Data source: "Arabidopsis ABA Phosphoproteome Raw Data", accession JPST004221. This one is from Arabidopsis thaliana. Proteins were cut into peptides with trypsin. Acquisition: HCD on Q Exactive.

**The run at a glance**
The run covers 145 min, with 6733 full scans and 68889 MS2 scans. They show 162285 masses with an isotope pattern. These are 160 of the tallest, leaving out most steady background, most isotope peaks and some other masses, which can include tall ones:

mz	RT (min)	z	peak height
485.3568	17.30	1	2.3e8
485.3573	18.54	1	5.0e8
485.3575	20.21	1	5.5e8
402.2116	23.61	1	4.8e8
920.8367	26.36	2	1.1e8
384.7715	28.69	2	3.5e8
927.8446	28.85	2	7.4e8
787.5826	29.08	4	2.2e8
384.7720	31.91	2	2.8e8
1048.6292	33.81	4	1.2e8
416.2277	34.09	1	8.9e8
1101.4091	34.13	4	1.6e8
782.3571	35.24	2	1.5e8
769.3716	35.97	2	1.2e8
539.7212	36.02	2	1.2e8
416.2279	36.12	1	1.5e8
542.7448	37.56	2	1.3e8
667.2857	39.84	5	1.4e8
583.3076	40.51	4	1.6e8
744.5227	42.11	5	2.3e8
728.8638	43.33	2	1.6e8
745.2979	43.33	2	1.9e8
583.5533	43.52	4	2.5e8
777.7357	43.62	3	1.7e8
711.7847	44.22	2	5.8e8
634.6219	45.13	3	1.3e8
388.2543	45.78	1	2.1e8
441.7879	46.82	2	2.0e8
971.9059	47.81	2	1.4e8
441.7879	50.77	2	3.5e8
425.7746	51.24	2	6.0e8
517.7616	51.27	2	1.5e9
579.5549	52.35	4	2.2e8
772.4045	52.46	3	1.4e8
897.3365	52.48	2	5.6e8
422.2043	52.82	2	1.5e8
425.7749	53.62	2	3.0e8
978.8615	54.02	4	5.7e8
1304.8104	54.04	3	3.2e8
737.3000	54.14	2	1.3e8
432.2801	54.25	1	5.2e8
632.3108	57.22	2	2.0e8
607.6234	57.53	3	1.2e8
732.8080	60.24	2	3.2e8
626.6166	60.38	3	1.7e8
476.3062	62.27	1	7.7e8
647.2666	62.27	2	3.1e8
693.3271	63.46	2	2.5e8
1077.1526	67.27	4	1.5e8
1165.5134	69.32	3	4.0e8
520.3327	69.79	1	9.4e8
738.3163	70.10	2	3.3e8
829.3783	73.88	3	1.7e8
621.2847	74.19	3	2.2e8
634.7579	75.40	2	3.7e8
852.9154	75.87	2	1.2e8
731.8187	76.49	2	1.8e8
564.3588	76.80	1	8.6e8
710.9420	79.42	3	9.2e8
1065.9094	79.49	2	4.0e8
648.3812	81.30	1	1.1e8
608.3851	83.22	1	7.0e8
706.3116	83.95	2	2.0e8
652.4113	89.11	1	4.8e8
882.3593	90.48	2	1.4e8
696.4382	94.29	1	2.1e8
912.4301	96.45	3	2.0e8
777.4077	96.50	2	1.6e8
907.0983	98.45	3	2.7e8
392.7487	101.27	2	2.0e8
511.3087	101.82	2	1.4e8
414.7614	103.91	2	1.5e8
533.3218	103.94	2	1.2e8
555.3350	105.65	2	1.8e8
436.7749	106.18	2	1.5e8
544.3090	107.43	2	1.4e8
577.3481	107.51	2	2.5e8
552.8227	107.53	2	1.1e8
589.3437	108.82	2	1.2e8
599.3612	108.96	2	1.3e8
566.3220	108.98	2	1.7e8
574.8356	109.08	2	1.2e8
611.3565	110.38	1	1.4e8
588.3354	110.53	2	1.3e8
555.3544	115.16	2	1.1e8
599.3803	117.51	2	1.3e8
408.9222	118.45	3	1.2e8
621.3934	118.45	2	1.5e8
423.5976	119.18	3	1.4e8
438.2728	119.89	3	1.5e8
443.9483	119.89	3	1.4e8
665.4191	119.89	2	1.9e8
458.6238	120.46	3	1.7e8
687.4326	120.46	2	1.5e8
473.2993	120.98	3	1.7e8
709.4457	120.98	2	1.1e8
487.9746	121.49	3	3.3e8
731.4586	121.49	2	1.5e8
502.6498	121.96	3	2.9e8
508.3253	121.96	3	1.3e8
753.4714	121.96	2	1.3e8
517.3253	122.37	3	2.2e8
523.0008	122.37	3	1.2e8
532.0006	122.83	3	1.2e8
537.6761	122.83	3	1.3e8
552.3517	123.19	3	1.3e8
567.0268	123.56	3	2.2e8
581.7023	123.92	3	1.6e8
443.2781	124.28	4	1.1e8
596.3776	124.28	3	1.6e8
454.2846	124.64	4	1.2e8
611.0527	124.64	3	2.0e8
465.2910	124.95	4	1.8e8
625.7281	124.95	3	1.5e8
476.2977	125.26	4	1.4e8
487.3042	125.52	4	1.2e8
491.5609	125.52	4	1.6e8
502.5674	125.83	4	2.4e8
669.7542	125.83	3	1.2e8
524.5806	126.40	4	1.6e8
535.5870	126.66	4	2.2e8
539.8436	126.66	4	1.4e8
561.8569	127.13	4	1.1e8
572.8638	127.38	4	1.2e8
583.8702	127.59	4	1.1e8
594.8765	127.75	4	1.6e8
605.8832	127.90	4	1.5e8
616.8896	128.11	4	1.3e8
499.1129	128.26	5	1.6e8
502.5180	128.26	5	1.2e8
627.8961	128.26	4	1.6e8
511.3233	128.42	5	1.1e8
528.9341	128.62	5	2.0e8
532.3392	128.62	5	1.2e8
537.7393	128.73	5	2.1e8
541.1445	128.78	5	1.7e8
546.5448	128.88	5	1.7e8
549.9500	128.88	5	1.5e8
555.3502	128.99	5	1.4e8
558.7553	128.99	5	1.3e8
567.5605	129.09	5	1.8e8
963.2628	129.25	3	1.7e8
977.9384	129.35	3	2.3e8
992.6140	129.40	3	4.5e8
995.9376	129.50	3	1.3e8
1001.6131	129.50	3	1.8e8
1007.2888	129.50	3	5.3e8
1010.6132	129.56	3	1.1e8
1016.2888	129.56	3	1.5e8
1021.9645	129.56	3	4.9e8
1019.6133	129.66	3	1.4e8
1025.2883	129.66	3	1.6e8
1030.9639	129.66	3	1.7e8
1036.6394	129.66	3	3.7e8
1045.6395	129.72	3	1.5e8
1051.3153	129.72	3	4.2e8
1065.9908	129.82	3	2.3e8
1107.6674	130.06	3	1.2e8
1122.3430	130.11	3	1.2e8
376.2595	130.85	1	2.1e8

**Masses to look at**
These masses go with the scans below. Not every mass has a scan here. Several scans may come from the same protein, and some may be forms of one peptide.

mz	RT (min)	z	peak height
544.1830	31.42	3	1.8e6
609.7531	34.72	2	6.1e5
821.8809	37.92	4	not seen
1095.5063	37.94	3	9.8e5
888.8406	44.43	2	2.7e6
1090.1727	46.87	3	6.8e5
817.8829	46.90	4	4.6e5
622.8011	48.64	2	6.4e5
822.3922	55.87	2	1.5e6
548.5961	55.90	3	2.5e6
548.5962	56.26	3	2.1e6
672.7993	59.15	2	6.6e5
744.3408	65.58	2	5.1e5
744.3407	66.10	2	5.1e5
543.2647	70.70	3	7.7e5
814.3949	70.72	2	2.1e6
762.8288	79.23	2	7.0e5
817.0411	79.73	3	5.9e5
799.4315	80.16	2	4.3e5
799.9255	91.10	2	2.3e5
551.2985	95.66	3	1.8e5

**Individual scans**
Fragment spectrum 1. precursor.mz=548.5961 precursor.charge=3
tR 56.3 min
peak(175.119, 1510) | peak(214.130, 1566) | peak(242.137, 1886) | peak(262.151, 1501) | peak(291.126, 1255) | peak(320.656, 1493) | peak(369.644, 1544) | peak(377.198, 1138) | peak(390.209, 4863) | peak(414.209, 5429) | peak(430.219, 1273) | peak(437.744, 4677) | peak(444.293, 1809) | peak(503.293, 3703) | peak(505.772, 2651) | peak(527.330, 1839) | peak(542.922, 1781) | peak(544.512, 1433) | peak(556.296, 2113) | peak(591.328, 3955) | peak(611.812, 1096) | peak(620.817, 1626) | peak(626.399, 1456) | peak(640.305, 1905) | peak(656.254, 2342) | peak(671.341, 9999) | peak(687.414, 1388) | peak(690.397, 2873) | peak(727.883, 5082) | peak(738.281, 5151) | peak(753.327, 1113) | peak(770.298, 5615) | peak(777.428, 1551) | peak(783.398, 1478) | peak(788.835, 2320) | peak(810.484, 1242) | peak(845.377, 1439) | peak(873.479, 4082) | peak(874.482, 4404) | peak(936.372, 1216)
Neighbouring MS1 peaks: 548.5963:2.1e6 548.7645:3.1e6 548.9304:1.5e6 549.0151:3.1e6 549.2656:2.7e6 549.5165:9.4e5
Interpretation: RGS[Phospho]FQNPSVM[Oxidation]AVVR
How sure: confident, 99%
Other candidates: none in contention
Protein: Brefeldin A-inhibited guanine nucleotide-exchange protein 4 (BIG4, F4JN05)
Fragment ions: {"175.119": "y1", "214.130": "b2", "430.219": "b4-H3PO4", "437.744": "y8^2", "444.293": "y4", "527.330": "y5-CH4SO", "542.922": "precursor-NH3^3", "591.328": "y5", "626.399": "y6-CH4SO", "656.254": "b5", "690.397": "y6", "770.298": "b6", "777.428": "y7", "810.484": "y8-CH4SO", "874.482": "y8", "936.372": "b8-H2O"}

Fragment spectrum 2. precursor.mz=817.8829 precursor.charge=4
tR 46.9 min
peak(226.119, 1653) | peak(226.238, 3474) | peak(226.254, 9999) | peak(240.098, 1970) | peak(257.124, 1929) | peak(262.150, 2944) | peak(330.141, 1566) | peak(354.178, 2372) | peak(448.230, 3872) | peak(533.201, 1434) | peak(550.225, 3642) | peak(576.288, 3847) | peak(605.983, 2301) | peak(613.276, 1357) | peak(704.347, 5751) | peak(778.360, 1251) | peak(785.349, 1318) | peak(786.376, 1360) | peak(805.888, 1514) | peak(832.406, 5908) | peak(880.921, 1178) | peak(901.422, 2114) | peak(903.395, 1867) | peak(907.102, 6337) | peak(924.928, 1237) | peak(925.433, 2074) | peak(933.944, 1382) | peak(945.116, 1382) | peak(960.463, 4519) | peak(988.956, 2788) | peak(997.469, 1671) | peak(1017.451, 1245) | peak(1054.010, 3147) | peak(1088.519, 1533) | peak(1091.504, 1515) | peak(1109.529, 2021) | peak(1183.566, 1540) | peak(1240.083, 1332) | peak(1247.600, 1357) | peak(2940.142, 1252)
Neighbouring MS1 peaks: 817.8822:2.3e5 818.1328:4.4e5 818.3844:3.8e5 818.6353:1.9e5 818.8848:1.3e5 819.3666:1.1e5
Interpretation: GYSQNPQQMQLQQQHQQQQQQQQWSR
How sure: confident, 99%
Other candidates: none in contention
Protein: DEAD-box ATP-dependent RNA helicase 12 (RH12, Q9M2E0)
Fragment ions: {"226.119": "internal-PQ", "257.124": "internal-QQ", "262.150": "y2", "330.141": "internal-SQN", "354.178": "internal-PQQ", "448.230": "y3", "533.201": "b5-NH3", "550.225": "b5", "576.288": "y4", "613.276": "internal-PQQMQ", "704.347": "y5", "832.406": "y6", "903.395": "b8", "907.102": "y21^3", "924.928": "y14-NH3^2", "925.433": "y14-NH3^2 isotope", "945.116": "y22^3", "960.463": "y7", "988.956": "y15-NH3^2", "997.469": "y15^2", "1054.010": "y16^2", "1088.519": "y8", "1109.529": "y17-NH3^2", "1183.566": "y18^2", "1247.600": "y19^2"}

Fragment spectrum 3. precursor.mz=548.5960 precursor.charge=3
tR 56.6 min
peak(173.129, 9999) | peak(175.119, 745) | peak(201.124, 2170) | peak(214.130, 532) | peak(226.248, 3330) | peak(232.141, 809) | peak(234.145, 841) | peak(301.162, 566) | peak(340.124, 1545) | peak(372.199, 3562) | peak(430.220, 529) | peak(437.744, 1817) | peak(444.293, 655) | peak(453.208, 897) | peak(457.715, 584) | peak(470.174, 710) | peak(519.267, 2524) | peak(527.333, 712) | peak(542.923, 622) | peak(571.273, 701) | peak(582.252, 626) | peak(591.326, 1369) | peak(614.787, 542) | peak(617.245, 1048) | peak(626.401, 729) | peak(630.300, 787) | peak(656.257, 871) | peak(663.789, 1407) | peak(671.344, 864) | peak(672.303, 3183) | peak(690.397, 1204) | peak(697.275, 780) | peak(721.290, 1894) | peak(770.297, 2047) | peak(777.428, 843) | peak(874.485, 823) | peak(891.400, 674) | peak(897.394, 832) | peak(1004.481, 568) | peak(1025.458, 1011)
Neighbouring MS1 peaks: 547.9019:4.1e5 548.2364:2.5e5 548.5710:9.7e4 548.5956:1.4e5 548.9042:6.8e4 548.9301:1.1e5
Same precursor as scan 1 and at about the same time. Recurring here: that scan's b6, y1, y4, y5, y6, y7, y8 and y8^2.
Interpretation: RGS[Phospho]FQNPSVM[Oxidation]AVVR
How sure: confident, 99%
Other candidates: none in contention
Protein: Brefeldin A-inhibited guanine nucleotide-exchange protein 4 (BIG4, F4JN05)
Fragment ions: {"175.119": "y1", "214.130": "b2", "430.220": "b4-H3PO4", "437.744": "y8^2", "444.293": "y4", "527.333": "y5-CH4SO", "542.923": "precursor-NH3^3", "591.326": "y5", "626.401": "y6-CH4SO", "656.257": "b5", "690.397": "y6", "770.297": "b6", "777.428": "y7", "874.485": "y8"}

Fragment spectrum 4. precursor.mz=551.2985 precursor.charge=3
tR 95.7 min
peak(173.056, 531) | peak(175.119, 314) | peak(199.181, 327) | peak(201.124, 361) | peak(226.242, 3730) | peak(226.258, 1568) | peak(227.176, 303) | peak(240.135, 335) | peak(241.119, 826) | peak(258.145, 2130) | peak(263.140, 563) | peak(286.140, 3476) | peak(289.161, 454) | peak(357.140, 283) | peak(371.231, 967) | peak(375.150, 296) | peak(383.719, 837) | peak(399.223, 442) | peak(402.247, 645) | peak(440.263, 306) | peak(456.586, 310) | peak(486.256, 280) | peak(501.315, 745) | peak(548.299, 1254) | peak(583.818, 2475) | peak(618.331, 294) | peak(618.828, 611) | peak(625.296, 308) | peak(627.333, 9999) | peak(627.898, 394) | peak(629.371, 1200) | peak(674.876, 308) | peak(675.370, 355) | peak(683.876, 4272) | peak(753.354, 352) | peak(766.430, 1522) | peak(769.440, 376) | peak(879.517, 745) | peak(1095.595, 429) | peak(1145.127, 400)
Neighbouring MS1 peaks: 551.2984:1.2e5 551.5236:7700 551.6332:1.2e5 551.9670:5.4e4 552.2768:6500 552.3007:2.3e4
Interpretation: N[Deamidated]GLISASELHQVLNR
How sure: confident, 98%
Other candidates: none in contention
Protein: Probable calcium-binding protein CML27 (CML27, Q9LE22)
Fragment ions: {"173.056": "b2", "175.119": "y1", "199.181": "internal-LI-CO", "201.124": "internal-IS", "227.176": "internal-LI", "258.145": "a3", "286.140": "b3", "289.161": "y2", "371.231": "a4", "375.150": "internal-SASE", "383.719": "y6^2", "399.223": "b4", "402.247": "y3", "440.263": "y7^2", "486.256": "b5", "501.315": "y4", "548.299": "y9^2", "583.818": "y10^2", "618.331": "y11-H2O^2", "627.333": "y11^2", "629.371": "y5", "674.876": "y12-H2O^2", "683.876": "y12^2", "766.430": "y6", "879.517": "y7", "1095.595": "y9"}

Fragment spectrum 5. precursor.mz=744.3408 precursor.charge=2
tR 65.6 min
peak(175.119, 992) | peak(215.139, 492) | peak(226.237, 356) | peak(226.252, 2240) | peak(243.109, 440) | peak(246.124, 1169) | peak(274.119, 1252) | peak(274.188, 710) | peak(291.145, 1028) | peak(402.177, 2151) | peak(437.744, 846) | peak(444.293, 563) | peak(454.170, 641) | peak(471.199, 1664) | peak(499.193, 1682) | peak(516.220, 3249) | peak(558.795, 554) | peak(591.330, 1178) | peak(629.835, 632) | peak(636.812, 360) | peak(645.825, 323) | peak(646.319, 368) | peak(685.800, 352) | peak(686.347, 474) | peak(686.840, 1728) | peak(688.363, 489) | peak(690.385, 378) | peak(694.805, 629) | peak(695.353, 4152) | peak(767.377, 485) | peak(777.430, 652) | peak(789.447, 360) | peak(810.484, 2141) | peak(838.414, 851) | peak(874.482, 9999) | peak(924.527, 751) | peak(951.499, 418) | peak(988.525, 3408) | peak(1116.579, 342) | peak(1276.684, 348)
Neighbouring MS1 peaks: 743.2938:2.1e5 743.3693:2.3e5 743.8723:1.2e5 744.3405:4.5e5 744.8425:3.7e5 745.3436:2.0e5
Relative to scan 3, the neutral mass is about 156.10 Da lighter. Recurring here: that scan's y1, y4, y5, y7, y8 and y8^2.
Interpretation: GS[Phospho]FQNPSVM[Oxidation]AVVR
How sure: confident, 99%
Other candidates: none in contention
Protein: Brefeldin A-inhibited guanine nucleotide-exchange protein 4 (BIG4, F4JN05)
Fragment ions: {"175.119": "y1", "243.109": "internal-QN", "274.119": "b3-H3PO4", "274.188": "y2", "402.177": "b4-H3PO4", "437.744": "y8^2", "444.293": "y4", "516.220": "b5-H3PO4", "558.795": "y10^2", "591.330": "y5", "695.353": "precursor-H3PO4^2", "777.430": "y7", "810.484": "y8-CH4SO", "874.482": "y8", "924.527": "y9-CH4SO", "988.525": "y9", "1116.579": "y10"}

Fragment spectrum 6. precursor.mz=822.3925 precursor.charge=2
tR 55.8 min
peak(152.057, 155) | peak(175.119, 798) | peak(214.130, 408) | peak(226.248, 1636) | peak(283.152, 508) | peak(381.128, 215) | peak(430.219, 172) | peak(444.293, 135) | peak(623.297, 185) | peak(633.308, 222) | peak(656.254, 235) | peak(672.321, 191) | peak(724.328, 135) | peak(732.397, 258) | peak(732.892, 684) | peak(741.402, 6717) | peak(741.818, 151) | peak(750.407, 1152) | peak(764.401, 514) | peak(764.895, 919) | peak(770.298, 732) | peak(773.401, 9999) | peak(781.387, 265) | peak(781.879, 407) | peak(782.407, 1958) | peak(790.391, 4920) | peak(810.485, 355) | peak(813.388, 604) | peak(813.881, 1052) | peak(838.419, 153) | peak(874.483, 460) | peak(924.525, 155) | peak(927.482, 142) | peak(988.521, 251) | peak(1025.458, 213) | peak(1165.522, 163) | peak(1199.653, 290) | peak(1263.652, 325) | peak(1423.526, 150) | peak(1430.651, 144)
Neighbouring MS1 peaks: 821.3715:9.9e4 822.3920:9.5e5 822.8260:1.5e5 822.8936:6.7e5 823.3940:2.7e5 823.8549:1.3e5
The same neutral mass as scan 1, at another charge and at about the same time. Recurring here: scan 1's b2, b5, b6, y1, y4 and y8.
Interpretation: RGS[Phospho]FQNPSVM[Oxidation]AVVR
How sure: confident, 99%
Other candidates: none in contention
Protein: Brefeldin A-inhibited guanine nucleotide-exchange protein 4 (BIG4, F4JN05)
Fragment ions: {"175.119": "y1", "214.130": "b2", "283.152": "b3-H3PO4", "381.128": "b3", "430.219": "b4-H3PO4", "444.293": "y4", "656.254": "b5", "672.321": "b6-H3PO4", "770.298": "b6", "773.401": "precursor-H3PO4^2", "790.391": "precursor-CH4SO^2", "810.485": "y8-CH4SO", "813.388": "precursor-H2O^2", "813.881": "precursor-NH3^2", "874.483": "y8", "924.525": "y9-CH4SO", "988.521": "y9", "1199.653": "y11-CH4SO", "1263.652": "y11", "1430.651": "y12"}

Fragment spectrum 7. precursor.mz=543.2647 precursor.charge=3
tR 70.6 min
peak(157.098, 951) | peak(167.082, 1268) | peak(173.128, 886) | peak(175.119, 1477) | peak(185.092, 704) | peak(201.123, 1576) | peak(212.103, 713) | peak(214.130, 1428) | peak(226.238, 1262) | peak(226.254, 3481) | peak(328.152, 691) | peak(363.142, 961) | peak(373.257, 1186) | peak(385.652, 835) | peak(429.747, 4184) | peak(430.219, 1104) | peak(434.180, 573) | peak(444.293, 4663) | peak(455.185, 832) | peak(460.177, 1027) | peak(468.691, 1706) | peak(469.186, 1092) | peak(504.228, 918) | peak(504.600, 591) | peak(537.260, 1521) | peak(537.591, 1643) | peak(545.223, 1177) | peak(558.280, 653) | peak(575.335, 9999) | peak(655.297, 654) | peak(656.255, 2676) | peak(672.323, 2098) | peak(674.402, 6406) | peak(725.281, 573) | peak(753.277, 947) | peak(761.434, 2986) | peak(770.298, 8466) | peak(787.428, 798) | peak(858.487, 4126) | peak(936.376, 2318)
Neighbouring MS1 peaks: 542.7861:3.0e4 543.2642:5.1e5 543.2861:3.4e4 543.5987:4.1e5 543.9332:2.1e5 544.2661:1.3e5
Compared with scan 3, the neutral mass is about 15.99 Da lighter. Shared peaks include that scan's b2, b5, b6, y1 and y4. Moved by the same mass, divided by the ion's charge: scan 3's y5 to 575.335, y6 to 674.402, y7 to 761.434, y8 to 858.487, y8^2 to 429.747.
Interpretation: RGS[Phospho]FQNPSVMAVVR
How sure: confident, 99%
Other candidates: none in contention
Protein: Brefeldin A-inhibited guanine nucleotide-exchange protein 4 (BIG4, F4JN05)
Fragment ions: {"157.098": "internal-PS-CO", "167.082": "internal-PS-H2O", "175.119": "y1", "185.092": "internal-PS", "212.103": "internal-NP", "214.130": "b2", "373.257": "y3", "385.652": "b6^2", "429.747": "y8^2", "430.219": "b4-H3PO4", "434.180": "b7^2", "444.293": "y4", "468.691": "b8-H2O^2", "469.186": "b8-NH3^2", "537.260": "precursor-H2O^3", "537.591": "precursor-NH3^3", "558.280": "b5-H3PO4", "575.335": "y5", "656.255": "b5", "672.323": "b6-H3PO4", "674.402": "y6", "753.277": "b6-NH3", "761.434": "y7", "770.298": "b6", "858.487": "y8", "936.376": "b8-H2O"}

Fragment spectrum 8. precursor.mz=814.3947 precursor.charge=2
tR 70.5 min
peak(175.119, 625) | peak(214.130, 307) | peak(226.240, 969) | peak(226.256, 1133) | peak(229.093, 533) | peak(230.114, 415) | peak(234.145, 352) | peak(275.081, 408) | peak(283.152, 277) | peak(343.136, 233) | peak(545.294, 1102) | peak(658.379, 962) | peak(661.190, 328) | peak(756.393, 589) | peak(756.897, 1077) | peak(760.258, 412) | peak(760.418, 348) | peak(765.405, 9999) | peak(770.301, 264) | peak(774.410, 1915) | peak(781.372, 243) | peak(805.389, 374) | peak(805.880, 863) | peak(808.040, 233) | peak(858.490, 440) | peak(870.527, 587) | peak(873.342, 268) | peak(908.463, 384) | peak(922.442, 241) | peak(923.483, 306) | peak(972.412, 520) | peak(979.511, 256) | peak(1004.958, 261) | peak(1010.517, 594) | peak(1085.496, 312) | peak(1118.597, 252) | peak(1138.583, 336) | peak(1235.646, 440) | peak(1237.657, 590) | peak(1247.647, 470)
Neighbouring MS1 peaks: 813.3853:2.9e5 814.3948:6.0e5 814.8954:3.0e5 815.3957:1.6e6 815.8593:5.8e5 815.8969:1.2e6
The same neutral mass as scan 7, in a different charge state and at about the same time. The peaks in common include scan 7's b2, b6, y1 and y8.
Interpretation: RGS[Phospho]FQNPSVMAVVR
How sure: fairly confident, 90%
Other candidates: none in contention
Protein: Brefeldin A-inhibited guanine nucleotide-exchange protein 4 (BIG4, F4JN05)
Fragment ions: {"175.119": "y1", "214.130": "b2", "283.152": "b3-H3PO4", "765.405": "precursor-H3PO4^2", "770.301": "b6", "805.389": "precursor-H2O^2", "805.880": "precursor-NH3^2", "858.490": "y8", "1247.647": "y11"}

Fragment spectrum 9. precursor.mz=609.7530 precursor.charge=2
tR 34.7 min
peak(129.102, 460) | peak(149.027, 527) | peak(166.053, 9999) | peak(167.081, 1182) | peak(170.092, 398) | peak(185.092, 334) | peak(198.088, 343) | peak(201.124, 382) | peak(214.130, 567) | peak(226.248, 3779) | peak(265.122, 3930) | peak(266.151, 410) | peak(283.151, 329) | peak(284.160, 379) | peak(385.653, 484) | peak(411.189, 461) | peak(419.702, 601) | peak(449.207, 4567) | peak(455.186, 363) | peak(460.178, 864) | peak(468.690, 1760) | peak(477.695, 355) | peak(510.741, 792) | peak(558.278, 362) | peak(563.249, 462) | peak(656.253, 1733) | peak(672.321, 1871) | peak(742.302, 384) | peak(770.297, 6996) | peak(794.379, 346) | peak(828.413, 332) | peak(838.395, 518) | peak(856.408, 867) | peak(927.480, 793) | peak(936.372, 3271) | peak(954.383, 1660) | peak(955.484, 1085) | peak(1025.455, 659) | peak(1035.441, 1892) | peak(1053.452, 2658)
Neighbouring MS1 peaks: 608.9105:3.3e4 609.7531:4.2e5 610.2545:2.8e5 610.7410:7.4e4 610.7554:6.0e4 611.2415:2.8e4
Against scan 3, the neutral mass is about 425.27 Da lighter. Shared peaks include scan 3's b2, b5 and b6. Shifted by that mass: scan 3's y5 to 166.053 (y1 here), y6 to 265.122 (y2 here), y8 to 449.207 (y4 here).
Interpretation: RGS[Phospho]FQNPSVM[Oxidation]
How sure: confident, 99%
Other candidates: none in contention
Protein: Brefeldin A-inhibited guanine nucleotide-exchange protein 4 (BIG4, F4JN05)
Fragment ions: {"166.053": "y1", "167.081": "internal-PS-H2O", "185.092": "internal-PS", "201.124": "y2-CH4SO", "214.130": "b2", "265.122": "y2", "266.151": "internal-PSV-H2O", "283.151": "b3-H3PO4", "284.160": "internal-PSV", "385.653": "b6^2", "449.207": "y4", "468.690": "b8-H2O^2", "477.695": "b8^2", "558.278": "b5-H3PO4", "563.249": "y5", "656.253": "b5", "672.321": "b6-H3PO4", "742.302": "a6", "770.297": "b6", "856.408": "b8-H3PO4", "936.372": "b8-H2O", "954.383": "b8", "1025.455": "a9", "1035.441": "b9-H2O", "1053.452": "b9"}

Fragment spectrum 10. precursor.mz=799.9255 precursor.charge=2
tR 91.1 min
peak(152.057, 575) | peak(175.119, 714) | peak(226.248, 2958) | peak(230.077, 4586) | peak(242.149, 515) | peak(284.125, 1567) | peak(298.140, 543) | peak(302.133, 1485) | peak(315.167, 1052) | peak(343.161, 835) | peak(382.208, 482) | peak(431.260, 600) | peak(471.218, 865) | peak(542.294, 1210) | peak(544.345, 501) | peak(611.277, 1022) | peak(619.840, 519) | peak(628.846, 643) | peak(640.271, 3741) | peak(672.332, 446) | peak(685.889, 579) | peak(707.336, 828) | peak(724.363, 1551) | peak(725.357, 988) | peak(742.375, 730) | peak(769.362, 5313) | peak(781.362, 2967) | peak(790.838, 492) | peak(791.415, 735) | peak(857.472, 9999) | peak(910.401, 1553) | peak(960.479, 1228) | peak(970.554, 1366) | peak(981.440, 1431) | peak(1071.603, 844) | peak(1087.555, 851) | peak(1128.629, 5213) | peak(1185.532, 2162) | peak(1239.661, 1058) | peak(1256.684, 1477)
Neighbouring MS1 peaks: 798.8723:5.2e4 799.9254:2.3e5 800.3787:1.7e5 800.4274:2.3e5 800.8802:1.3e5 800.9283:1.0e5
Interpretation: NN[Deamidated]IQGTIPSELGNLK
How sure: tentative, 50%
Other candidates: N[Deamidated]NIQGTIPSELGNLK (tentative, 45%)
These differ only in where the modification sits.
Protein: Leucine-rich repeat protein 1 (LRR1, Q9FPJ5)
Fragment ions, taking the likeliest candidate: {"230.077": "b2", "242.149": "internal-IQ", "315.167": "a3", "343.161": "b3", "431.260": "y4", "471.218": "b4", "544.345": "y5", "611.277": "b6-H2O", "619.840": "y12-H2O^2", "628.846": "y12^2", "724.363": "b7-H2O", "742.375": "b7", "791.415": "precursor-NH3^2", "857.472": "y8", "970.554": "y9", "1071.603": "y10", "1128.629": "y11", "1239.661": "y12-NH3", "1256.684": "y12"}

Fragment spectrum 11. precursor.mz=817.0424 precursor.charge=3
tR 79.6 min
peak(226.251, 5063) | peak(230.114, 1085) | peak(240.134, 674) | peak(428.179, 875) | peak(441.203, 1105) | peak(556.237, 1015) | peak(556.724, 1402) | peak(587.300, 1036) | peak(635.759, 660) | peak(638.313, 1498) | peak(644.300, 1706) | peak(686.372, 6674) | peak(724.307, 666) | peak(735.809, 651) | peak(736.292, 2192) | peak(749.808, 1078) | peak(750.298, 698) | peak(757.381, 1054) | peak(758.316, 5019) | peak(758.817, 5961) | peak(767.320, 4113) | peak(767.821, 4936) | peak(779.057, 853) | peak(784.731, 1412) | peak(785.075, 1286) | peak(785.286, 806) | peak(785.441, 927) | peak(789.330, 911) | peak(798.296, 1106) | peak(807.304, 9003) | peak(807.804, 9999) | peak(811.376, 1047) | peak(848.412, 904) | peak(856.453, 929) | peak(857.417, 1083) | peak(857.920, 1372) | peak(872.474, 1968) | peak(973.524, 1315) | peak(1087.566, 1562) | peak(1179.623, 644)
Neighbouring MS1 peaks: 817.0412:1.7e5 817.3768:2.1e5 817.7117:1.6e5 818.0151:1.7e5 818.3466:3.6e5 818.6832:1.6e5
Interpretation: TQES[Phospho]PLPSGAQDANTSVPLDDVK
How sure: fairly confident, 85%
Other candidates: none in contention
Protein: Ubinuclein-1 (UBN1, Q8RX78)
Fragment ions: {"230.114": "b2", "428.179": "b4-H3PO4", "556.237": "internal-PSGAQD", "638.313": "b6-H3PO4", "686.372": "y6", "736.292": "b6", "785.441": "y7", "811.376": "precursor-NH3^3", "848.412": "y17-H2O^2", "857.417": "y17^2", "857.920": "y17^2 isotope", "872.474": "y8", "973.524": "y9", "1087.566": "y10"}

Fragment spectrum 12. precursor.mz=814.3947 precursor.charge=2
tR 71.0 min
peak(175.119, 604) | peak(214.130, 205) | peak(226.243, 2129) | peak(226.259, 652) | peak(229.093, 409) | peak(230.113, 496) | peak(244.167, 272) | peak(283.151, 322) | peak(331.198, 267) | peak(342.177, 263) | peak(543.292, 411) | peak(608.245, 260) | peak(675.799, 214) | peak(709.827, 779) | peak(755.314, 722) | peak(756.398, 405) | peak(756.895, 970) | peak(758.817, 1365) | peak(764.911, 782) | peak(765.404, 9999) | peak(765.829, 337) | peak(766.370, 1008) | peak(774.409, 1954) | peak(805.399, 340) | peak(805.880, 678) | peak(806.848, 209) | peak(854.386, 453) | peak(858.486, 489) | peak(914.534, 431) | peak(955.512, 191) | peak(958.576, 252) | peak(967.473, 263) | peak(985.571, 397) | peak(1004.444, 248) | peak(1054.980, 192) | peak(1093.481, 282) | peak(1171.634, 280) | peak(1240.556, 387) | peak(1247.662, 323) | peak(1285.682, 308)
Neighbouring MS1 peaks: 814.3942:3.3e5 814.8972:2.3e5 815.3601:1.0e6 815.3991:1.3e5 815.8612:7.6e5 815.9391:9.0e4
The same precursor as scan 8 and at about the same time. Recurring here: scan 8's b2, y1, y8 and y11.
Interpretation: RGS[Phospho]FQNPSVMAVVR
How sure: fairly confident, 90%
Other candidates: none in contention
Protein: Brefeldin A-inhibited guanine nucleotide-exchange protein 4 (BIG4, F4JN05)
Fragment ions: {"175.119": "y1", "214.130": "b2", "283.151": "b3-H3PO4", "765.404": "precursor-H3PO4^2", "805.399": "precursor-H2O^2", "805.880": "precursor-NH3^2", "858.486": "y8", "955.512": "y9-NH3", "1247.662": "y11"}

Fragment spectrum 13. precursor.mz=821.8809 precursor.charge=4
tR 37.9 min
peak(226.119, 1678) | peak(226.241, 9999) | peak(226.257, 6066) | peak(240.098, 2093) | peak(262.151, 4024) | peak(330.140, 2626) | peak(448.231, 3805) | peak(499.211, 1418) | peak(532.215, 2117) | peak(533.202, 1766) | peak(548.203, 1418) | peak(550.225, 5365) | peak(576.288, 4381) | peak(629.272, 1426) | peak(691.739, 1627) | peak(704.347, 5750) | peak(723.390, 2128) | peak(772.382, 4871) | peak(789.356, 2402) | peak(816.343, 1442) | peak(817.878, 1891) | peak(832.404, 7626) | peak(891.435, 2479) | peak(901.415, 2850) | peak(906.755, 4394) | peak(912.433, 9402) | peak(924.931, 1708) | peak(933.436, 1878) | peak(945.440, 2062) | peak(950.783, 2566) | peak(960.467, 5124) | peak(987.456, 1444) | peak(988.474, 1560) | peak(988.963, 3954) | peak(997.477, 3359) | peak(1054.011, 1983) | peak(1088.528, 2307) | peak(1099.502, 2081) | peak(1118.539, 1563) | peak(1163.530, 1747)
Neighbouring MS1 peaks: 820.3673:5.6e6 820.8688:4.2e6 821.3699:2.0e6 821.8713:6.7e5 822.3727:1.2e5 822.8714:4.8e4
Relative to scan 2, the neutral mass is about 15.99 Da heavier. The peaks in common include scan 2's y3, y4, y5, y6, y7, y8, y15^2 and y16^2. Moved by the same mass, divided by the ion's charge: scan 2's y21^3 to 912.433.
Interpretation: GYSQNPQQM[Oxidation]QLQQQHQQQQQQQQWSR
How sure: fairly confident, 90%
Other candidates: none in contention
Protein: DEAD-box ATP-dependent RNA helicase 12 (RH12, Q9M2E0)
Fragment ions: {"226.119": "internal-PQ", "262.151": "y2", "330.140": "internal-SQN", "448.231": "y3", "532.215": "b5-H2O", "533.202": "b5-NH3", "550.225": "b5", "576.288": "y4", "629.272": "b6-H2O", "704.347": "y5", "832.404": "y6", "912.433": "y21^3", "924.931": "y14-NH3^2", "933.436": "y14^2", "960.467": "y7", "988.474": "y15-H2O^2", "988.963": "y15-NH3^2", "997.477": "y15^2", "1054.011": "y16^2", "1088.528": "y8"}

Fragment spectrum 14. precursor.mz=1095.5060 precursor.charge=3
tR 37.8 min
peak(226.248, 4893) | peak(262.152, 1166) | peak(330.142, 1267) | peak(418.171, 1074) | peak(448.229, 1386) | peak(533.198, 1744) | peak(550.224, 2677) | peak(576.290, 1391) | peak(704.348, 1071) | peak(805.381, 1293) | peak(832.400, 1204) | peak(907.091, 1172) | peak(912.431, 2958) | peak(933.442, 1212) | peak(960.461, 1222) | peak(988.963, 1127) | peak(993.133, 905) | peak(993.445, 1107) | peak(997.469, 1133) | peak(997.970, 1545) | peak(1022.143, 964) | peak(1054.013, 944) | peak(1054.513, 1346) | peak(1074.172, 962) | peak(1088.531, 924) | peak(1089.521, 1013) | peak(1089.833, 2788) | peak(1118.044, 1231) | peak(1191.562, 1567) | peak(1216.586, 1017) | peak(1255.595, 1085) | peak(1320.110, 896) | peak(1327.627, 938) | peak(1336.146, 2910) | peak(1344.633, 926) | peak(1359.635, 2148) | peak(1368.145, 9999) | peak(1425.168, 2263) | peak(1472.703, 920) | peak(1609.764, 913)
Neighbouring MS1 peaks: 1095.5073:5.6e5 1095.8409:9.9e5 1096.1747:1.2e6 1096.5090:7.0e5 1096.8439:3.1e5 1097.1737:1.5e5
The same neutral mass as scan 13, in a different charge state and at about the same time. Shared peaks include scan 13's y4, y5, y6, y7, y8, y14^2, y15^2 and y16^2.
Interpretation: GYSQNPQQM[Oxidation]QLQQQHQQQQQQQQWSR
How sure: confident, 99%
Other candidates: none in contention
Protein: DEAD-box ATP-dependent RNA helicase 12 (RH12, Q9M2E0)
Fragment ions: {"262.152": "y2", "330.142": "internal-SQN", "418.171": "b4-H2O", "448.229": "y3", "533.198": "b5-NH3", "550.224": "b5", "576.290": "y4", "704.348": "y5", "805.381": "y12^2", "832.400": "y6", "933.442": "y14^2", "960.461": "y7", "988.963": "y15-NH3^2", "993.133": "y23^3", "997.469": "y15^2", "997.970": "y15^2 isotope", "1022.143": "y24^3", "1054.013": "y16^2", "1054.513": "y16^2 isotope", "1074.172": "precursor-CH4SO^3", "1088.531": "y8", "1089.833": "precursor-NH3^3", "1118.044": "y17^2", "1191.562": "y18^2", "1216.586": "y9", "1255.595": "y19^2", "1327.627": "y10-NH3", "1336.146": "y21-CH4SO^2", "1344.633": "y10", "1359.635": "y21-NH3^2", "1368.145": "y21^2", "1425.168": "y22^2", "1472.703": "y11", "1609.764": "y12"}

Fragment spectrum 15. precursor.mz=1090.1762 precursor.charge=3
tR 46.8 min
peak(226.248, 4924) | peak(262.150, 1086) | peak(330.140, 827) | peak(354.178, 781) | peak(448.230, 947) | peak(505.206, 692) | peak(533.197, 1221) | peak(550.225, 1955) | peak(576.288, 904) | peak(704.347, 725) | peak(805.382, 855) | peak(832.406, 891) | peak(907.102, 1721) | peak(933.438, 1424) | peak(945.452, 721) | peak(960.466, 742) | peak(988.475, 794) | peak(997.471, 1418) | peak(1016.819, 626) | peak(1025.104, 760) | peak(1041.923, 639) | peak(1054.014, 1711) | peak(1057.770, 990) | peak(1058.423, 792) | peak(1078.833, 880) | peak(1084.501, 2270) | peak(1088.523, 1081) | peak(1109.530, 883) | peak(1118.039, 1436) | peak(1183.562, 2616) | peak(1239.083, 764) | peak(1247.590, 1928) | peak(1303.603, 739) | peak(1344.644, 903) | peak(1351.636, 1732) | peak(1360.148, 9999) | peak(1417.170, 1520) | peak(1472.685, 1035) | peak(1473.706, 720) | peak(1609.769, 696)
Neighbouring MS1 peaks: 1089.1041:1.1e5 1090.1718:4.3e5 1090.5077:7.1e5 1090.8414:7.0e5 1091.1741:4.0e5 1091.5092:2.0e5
Same neutral mass as scan 2, in a different charge state and at about the same time. Shared peaks include that scan's y5, y6, y7, y8, y15^2, y16^2, y18^2 and y19^2.
Interpretation: GYSQNPQQMQLQQQHQQQQQQQQWSR
How sure: confident, 99%
Other candidates: none in contention
Protein: DEAD-box ATP-dependent RNA helicase 12 (RH12, Q9M2E0)
Fragment ions: {"262.150": "y2", "330.140": "internal-SQN", "354.178": "internal-PQQ", "448.230": "y3", "533.197": "b5-NH3", "550.225": "b5", "576.288": "y4", "704.347": "y5", "805.382": "y12^2", "832.406": "y6", "933.438": "y14^2", "960.466": "y7", "988.475": "y15-H2O^2", "997.471": "y15^2", "1054.014": "y16^2", "1084.501": "precursor-NH3^3", "1088.523": "y8", "1109.530": "y17-NH3^2", "1118.039": "y17^2", "1183.562": "y18^2", "1239.083": "y19-NH3^2", "1247.590": "y19^2", "1344.644": "y10", "1351.636": "y21-NH3^2", "1360.148": "y21^2", "1417.170": "y22^2", "1472.685": "y11", "1609.769": "y12"}

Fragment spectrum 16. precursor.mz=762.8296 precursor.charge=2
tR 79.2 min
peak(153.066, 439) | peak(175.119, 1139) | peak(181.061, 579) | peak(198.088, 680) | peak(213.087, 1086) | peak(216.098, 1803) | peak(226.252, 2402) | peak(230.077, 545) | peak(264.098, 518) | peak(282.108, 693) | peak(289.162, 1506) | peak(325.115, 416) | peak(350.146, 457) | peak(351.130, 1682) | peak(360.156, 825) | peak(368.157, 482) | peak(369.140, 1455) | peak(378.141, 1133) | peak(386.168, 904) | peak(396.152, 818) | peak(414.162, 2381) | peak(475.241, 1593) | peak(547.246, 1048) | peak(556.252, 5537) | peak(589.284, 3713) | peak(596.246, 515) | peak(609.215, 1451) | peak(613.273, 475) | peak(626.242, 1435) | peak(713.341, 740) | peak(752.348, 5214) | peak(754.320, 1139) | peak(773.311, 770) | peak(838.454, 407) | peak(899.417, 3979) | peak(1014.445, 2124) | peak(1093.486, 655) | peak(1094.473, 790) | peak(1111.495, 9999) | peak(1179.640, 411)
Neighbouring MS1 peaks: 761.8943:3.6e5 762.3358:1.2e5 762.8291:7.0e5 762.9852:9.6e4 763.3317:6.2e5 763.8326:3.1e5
Interpretation: [Gln->pyro-Glu]-QSTNPDFYNWNR
How sure: confident, 99%
Other candidates: none in contention
Protein: Pectin acetylesterase 7 (PAE7, Q940J8) (or a close relative)
Fragment ions: {"175.119": "y1", "181.061": "b2-H2O", "198.088": "internal-TN-H2O", "213.087": "internal-PD", "216.098": "internal-TN", "282.108": "b3-H2O", "289.162": "y2", "360.156": "internal-PDF", "386.168": "a4", "396.152": "b4-H2O", "414.162": "b4", "475.241": "y3", "547.246": "y8-H2O^2", "556.252": "y8^2", "589.284": "y4", "609.215": "b6-NH3", "613.273": "y9^2", "626.242": "b6", "752.348": "y5", "754.320": "precursor-NH3^2", "773.311": "b7", "899.417": "y6", "1014.445": "y7", "1093.486": "y8-H2O", "1094.473": "y8-NH3", "1111.495": "y8"}

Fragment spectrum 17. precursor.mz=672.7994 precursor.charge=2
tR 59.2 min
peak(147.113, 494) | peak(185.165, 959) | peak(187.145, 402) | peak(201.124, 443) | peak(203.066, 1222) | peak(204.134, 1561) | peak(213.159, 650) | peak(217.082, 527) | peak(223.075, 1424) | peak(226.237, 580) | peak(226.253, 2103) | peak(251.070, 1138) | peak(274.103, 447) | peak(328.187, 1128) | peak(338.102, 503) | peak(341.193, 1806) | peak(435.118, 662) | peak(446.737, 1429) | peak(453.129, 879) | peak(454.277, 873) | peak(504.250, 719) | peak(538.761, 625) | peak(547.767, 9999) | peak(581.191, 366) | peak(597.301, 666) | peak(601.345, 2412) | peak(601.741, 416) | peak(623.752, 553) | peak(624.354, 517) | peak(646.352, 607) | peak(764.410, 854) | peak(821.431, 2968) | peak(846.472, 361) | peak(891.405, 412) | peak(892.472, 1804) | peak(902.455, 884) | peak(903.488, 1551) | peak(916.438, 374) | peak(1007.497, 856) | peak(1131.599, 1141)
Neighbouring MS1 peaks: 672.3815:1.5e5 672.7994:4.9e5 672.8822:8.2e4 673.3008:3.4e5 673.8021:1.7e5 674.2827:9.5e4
Interpretation: C[Trioxidation]VSDAGYFIHGK
How sure: fairly confident, 90%
Other candidates: none in contention
Protein: Pectin acetylesterase 7 (PAE7, Q940J8) (or a close relative)
Fragment ions: {"147.113": "y1", "203.066": "internal-SD", "204.134": "y2", "223.075": "a2", "251.070": "b2", "274.103": "internal-SDA", "338.102": "b3", "341.193": "y3", "435.118": "b4-H2O", "446.737": "y8^2", "453.129": "b4", "454.277": "y4", "504.250": "y9^2", "538.761": "y10-H2O^2", "547.767": "y10^2", "581.191": "b6", "597.301": "y11^2", "601.345": "y5", "764.410": "y6", "821.431": "y7", "892.472": "y8", "1007.497": "y9"}

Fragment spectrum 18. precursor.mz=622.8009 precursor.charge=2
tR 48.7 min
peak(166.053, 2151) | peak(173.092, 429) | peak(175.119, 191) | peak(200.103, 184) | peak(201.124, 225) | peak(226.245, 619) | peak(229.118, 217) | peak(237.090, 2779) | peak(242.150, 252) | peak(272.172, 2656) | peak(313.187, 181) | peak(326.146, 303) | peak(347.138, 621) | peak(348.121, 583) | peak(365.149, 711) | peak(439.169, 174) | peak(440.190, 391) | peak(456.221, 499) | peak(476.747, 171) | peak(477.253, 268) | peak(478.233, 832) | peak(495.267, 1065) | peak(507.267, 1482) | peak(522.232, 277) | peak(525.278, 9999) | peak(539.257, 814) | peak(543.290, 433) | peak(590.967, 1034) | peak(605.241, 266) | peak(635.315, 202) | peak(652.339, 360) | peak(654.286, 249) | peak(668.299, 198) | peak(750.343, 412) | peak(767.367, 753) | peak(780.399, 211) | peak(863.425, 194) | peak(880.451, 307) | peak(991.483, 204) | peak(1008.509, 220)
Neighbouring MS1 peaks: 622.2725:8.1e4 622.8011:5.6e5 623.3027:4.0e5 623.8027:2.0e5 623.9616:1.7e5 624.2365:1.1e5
Interpretation: IDPNNNVIQAM[Oxidation]
How sure: confident, 99%
Other candidates: none in contention
Protein: DEAD-box ATP-dependent RNA helicase 12 (RH12, Q9M2E0)
Fragment ions: {"166.053": "y1", "173.092": "y2-CH4SO", "201.124": "a2", "229.118": "b2", "237.090": "y2", "313.187": "internal-IQA", "326.146": "internal-PNN", "347.138": "y3-H2O", "348.121": "y3-NH3", "365.149": "y3", "440.190": "internal-PNNN", "478.233": "y4", "539.257": "internal-PNNNV", "652.339": "internal-PNNNVI", "668.299": "b6", "750.343": "b7-NH3", "767.367": "b7", "863.425": "b8-NH3", "880.451": "b8", "991.483": "b9-NH3", "1008.509": "b9"}

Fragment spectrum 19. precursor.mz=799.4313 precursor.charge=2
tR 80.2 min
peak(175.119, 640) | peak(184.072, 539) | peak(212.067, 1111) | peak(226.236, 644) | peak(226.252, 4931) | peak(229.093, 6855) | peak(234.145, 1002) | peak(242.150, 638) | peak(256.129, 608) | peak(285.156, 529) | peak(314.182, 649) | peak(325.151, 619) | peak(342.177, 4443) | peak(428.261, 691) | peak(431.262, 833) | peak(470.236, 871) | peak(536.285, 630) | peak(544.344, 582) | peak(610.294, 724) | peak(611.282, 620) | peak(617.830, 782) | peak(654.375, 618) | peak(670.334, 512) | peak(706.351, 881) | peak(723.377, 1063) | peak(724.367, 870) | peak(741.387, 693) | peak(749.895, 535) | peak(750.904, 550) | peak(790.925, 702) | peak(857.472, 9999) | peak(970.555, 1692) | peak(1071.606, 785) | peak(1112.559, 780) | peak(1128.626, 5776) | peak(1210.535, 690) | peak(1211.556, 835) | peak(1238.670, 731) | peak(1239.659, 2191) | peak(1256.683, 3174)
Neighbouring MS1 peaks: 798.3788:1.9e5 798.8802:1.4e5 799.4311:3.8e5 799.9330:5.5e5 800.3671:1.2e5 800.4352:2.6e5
Interpretation: NNIQGTIPSELGNLK
How sure: confident, 99%
Other candidates: none in contention
Protein: Leucine-rich repeat protein 1 (LRR1, Q9FPJ5)
Fragment ions: {"212.067": "b2-NH3", "229.093": "b2", "242.150": "internal-IQ", "285.156": "internal-LGN", "314.182": "a3", "325.151": "b3-NH3", "342.177": "b3", "431.262": "y4", "470.236": "b4", "544.344": "y5", "610.294": "b6-H2O", "611.282": "b6-NH3", "723.377": "b7-H2O", "724.367": "b7-NH3", "741.387": "b7", "790.925": "precursor-NH3^2", "857.472": "y8", "970.555": "y9", "1071.606": "y10", "1128.626": "y11", "1238.670": "y12-H2O", "1239.659": "y12-NH3", "1256.683": "y12"}

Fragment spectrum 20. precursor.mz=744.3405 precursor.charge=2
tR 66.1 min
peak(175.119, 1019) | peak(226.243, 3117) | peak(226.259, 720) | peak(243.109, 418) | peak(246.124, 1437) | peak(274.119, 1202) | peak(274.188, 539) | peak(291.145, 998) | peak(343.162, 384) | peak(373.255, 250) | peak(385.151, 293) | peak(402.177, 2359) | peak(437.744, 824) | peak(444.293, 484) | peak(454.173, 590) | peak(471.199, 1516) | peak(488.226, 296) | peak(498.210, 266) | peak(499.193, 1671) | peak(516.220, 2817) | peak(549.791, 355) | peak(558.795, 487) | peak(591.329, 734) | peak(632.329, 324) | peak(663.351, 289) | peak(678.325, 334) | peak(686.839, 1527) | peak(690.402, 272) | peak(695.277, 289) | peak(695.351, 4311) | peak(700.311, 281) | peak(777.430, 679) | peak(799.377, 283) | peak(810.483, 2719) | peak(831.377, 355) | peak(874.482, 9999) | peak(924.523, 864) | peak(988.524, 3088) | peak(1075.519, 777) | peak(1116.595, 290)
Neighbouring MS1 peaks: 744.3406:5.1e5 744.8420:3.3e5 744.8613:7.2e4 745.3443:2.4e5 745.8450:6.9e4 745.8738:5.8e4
Same precursor as scan 5. The peaks in common include scan 5's y2, y4, y5, y7, y8, y8^2, y9 and y10^2.
Interpretation: GS[Phospho]FQNPSVM[Oxidation]AVVR
How sure: confident, 99%
Other candidates: none in contention
Protein: Brefeldin A-inhibited guanine nucleotide-exchange protein 4 (BIG4, F4JN05)
Fragment ions: {"175.119": "y1", "243.109": "internal-QN", "274.119": "b3-H3PO4", "274.188": "y2", "373.255": "y3", "402.177": "b4-H3PO4", "437.744": "y8^2", "444.293": "y4", "516.220": "b5-H3PO4", "549.791": "y10-H2O^2", "558.795": "y10^2", "591.329": "y5", "632.329": "y11^2", "690.402": "y6", "695.351": "precursor-H3PO4^2", "700.311": "b7-H3PO4", "777.430": "y7", "799.377": "b8-H3PO4", "810.483": "y8-CH4SO", "874.482": "y8", "924.523": "y9-CH4SO", "988.524": "y9"}

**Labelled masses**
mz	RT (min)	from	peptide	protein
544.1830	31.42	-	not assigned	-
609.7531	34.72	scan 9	RGS[Phospho]FQNPSVM[Oxidation]	BIG4
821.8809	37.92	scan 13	GYSQNPQQM[Oxidation]QLQQQHQQQQQQQQWSR	RH12
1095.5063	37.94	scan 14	GYSQNPQQM[Oxidation]QLQQQHQQQQQQQQWSR	RH12
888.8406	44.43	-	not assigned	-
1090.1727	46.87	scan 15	GYSQNPQQMQLQQQHQQQQQQQQWSR	RH12
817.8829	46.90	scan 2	GYSQNPQQMQLQQQHQQQQQQQQWSR	RH12
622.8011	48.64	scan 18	IDPNNNVIQAM[Oxidation]	RH12
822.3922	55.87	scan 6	RGS[Phospho]FQNPSVM[Oxidation]AVVR	BIG4
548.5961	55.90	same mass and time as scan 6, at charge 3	RGS[Phospho]FQNPSVM[Oxidation]AVVR	BIG4
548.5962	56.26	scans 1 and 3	RGS[Phospho]FQNPSVM[Oxidation]AVVR	BIG4
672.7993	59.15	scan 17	C[Trioxidation]VSDAGYFIHGK	PAE7 (or a close relative)
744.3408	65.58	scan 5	GS[Phospho]FQNPSVM[Oxidation]AVVR	BIG4
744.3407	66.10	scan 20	GS[Phospho]FQNPSVM[Oxidation]AVVR	BIG4
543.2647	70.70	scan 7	RGS[Phospho]FQNPSVMAVVR	BIG4
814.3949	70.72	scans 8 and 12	RGS[Phospho]FQNPSVMAVVR	BIG4
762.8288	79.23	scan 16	[Gln->pyro-Glu]-QSTNPDFYNWNR	PAE7 (or a close relative)
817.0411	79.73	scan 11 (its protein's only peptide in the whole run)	TQES[Phospho]PLPSGAQDANTSVPLDDVK	UBN1 (rests on one peptide)
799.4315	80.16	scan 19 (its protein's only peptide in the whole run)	NNIQGTIPSELGNLK	LRR1 (rests on one peptide)
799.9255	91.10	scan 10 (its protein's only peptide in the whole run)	NN[Deamidated]IQGTIPSELGNLK (site uncertain)	LRR1 (rests on one peptide)
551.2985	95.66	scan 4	N[Deamidated]GLISASELHQVLNR	CML27

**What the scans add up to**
- Scans 1, 3, 5, 6, 7, 8, 9, 12 and 20: 3 peptides of Brefeldin A-inhibited guanine nucleotide-exchange protein 4 (BIG4, F4JN05). These scans cover residues 962-975 of its 1706 residues.
- Scans 2, 13, 14, 15 and 18: 2 peptides of DEAD-box ATP-dependent RNA helicase 12 (RH12, Q9M2E0). These scans cover residues 43-68 and 186-196 of its 498 residues.
- Scans 16 and 17: 2 peptides of Pectin acetylesterase 7 (PAE7, Q940J8). These scans cover residues 104-115 and 196-207 of its 391 residues. Each could also come from a close relative.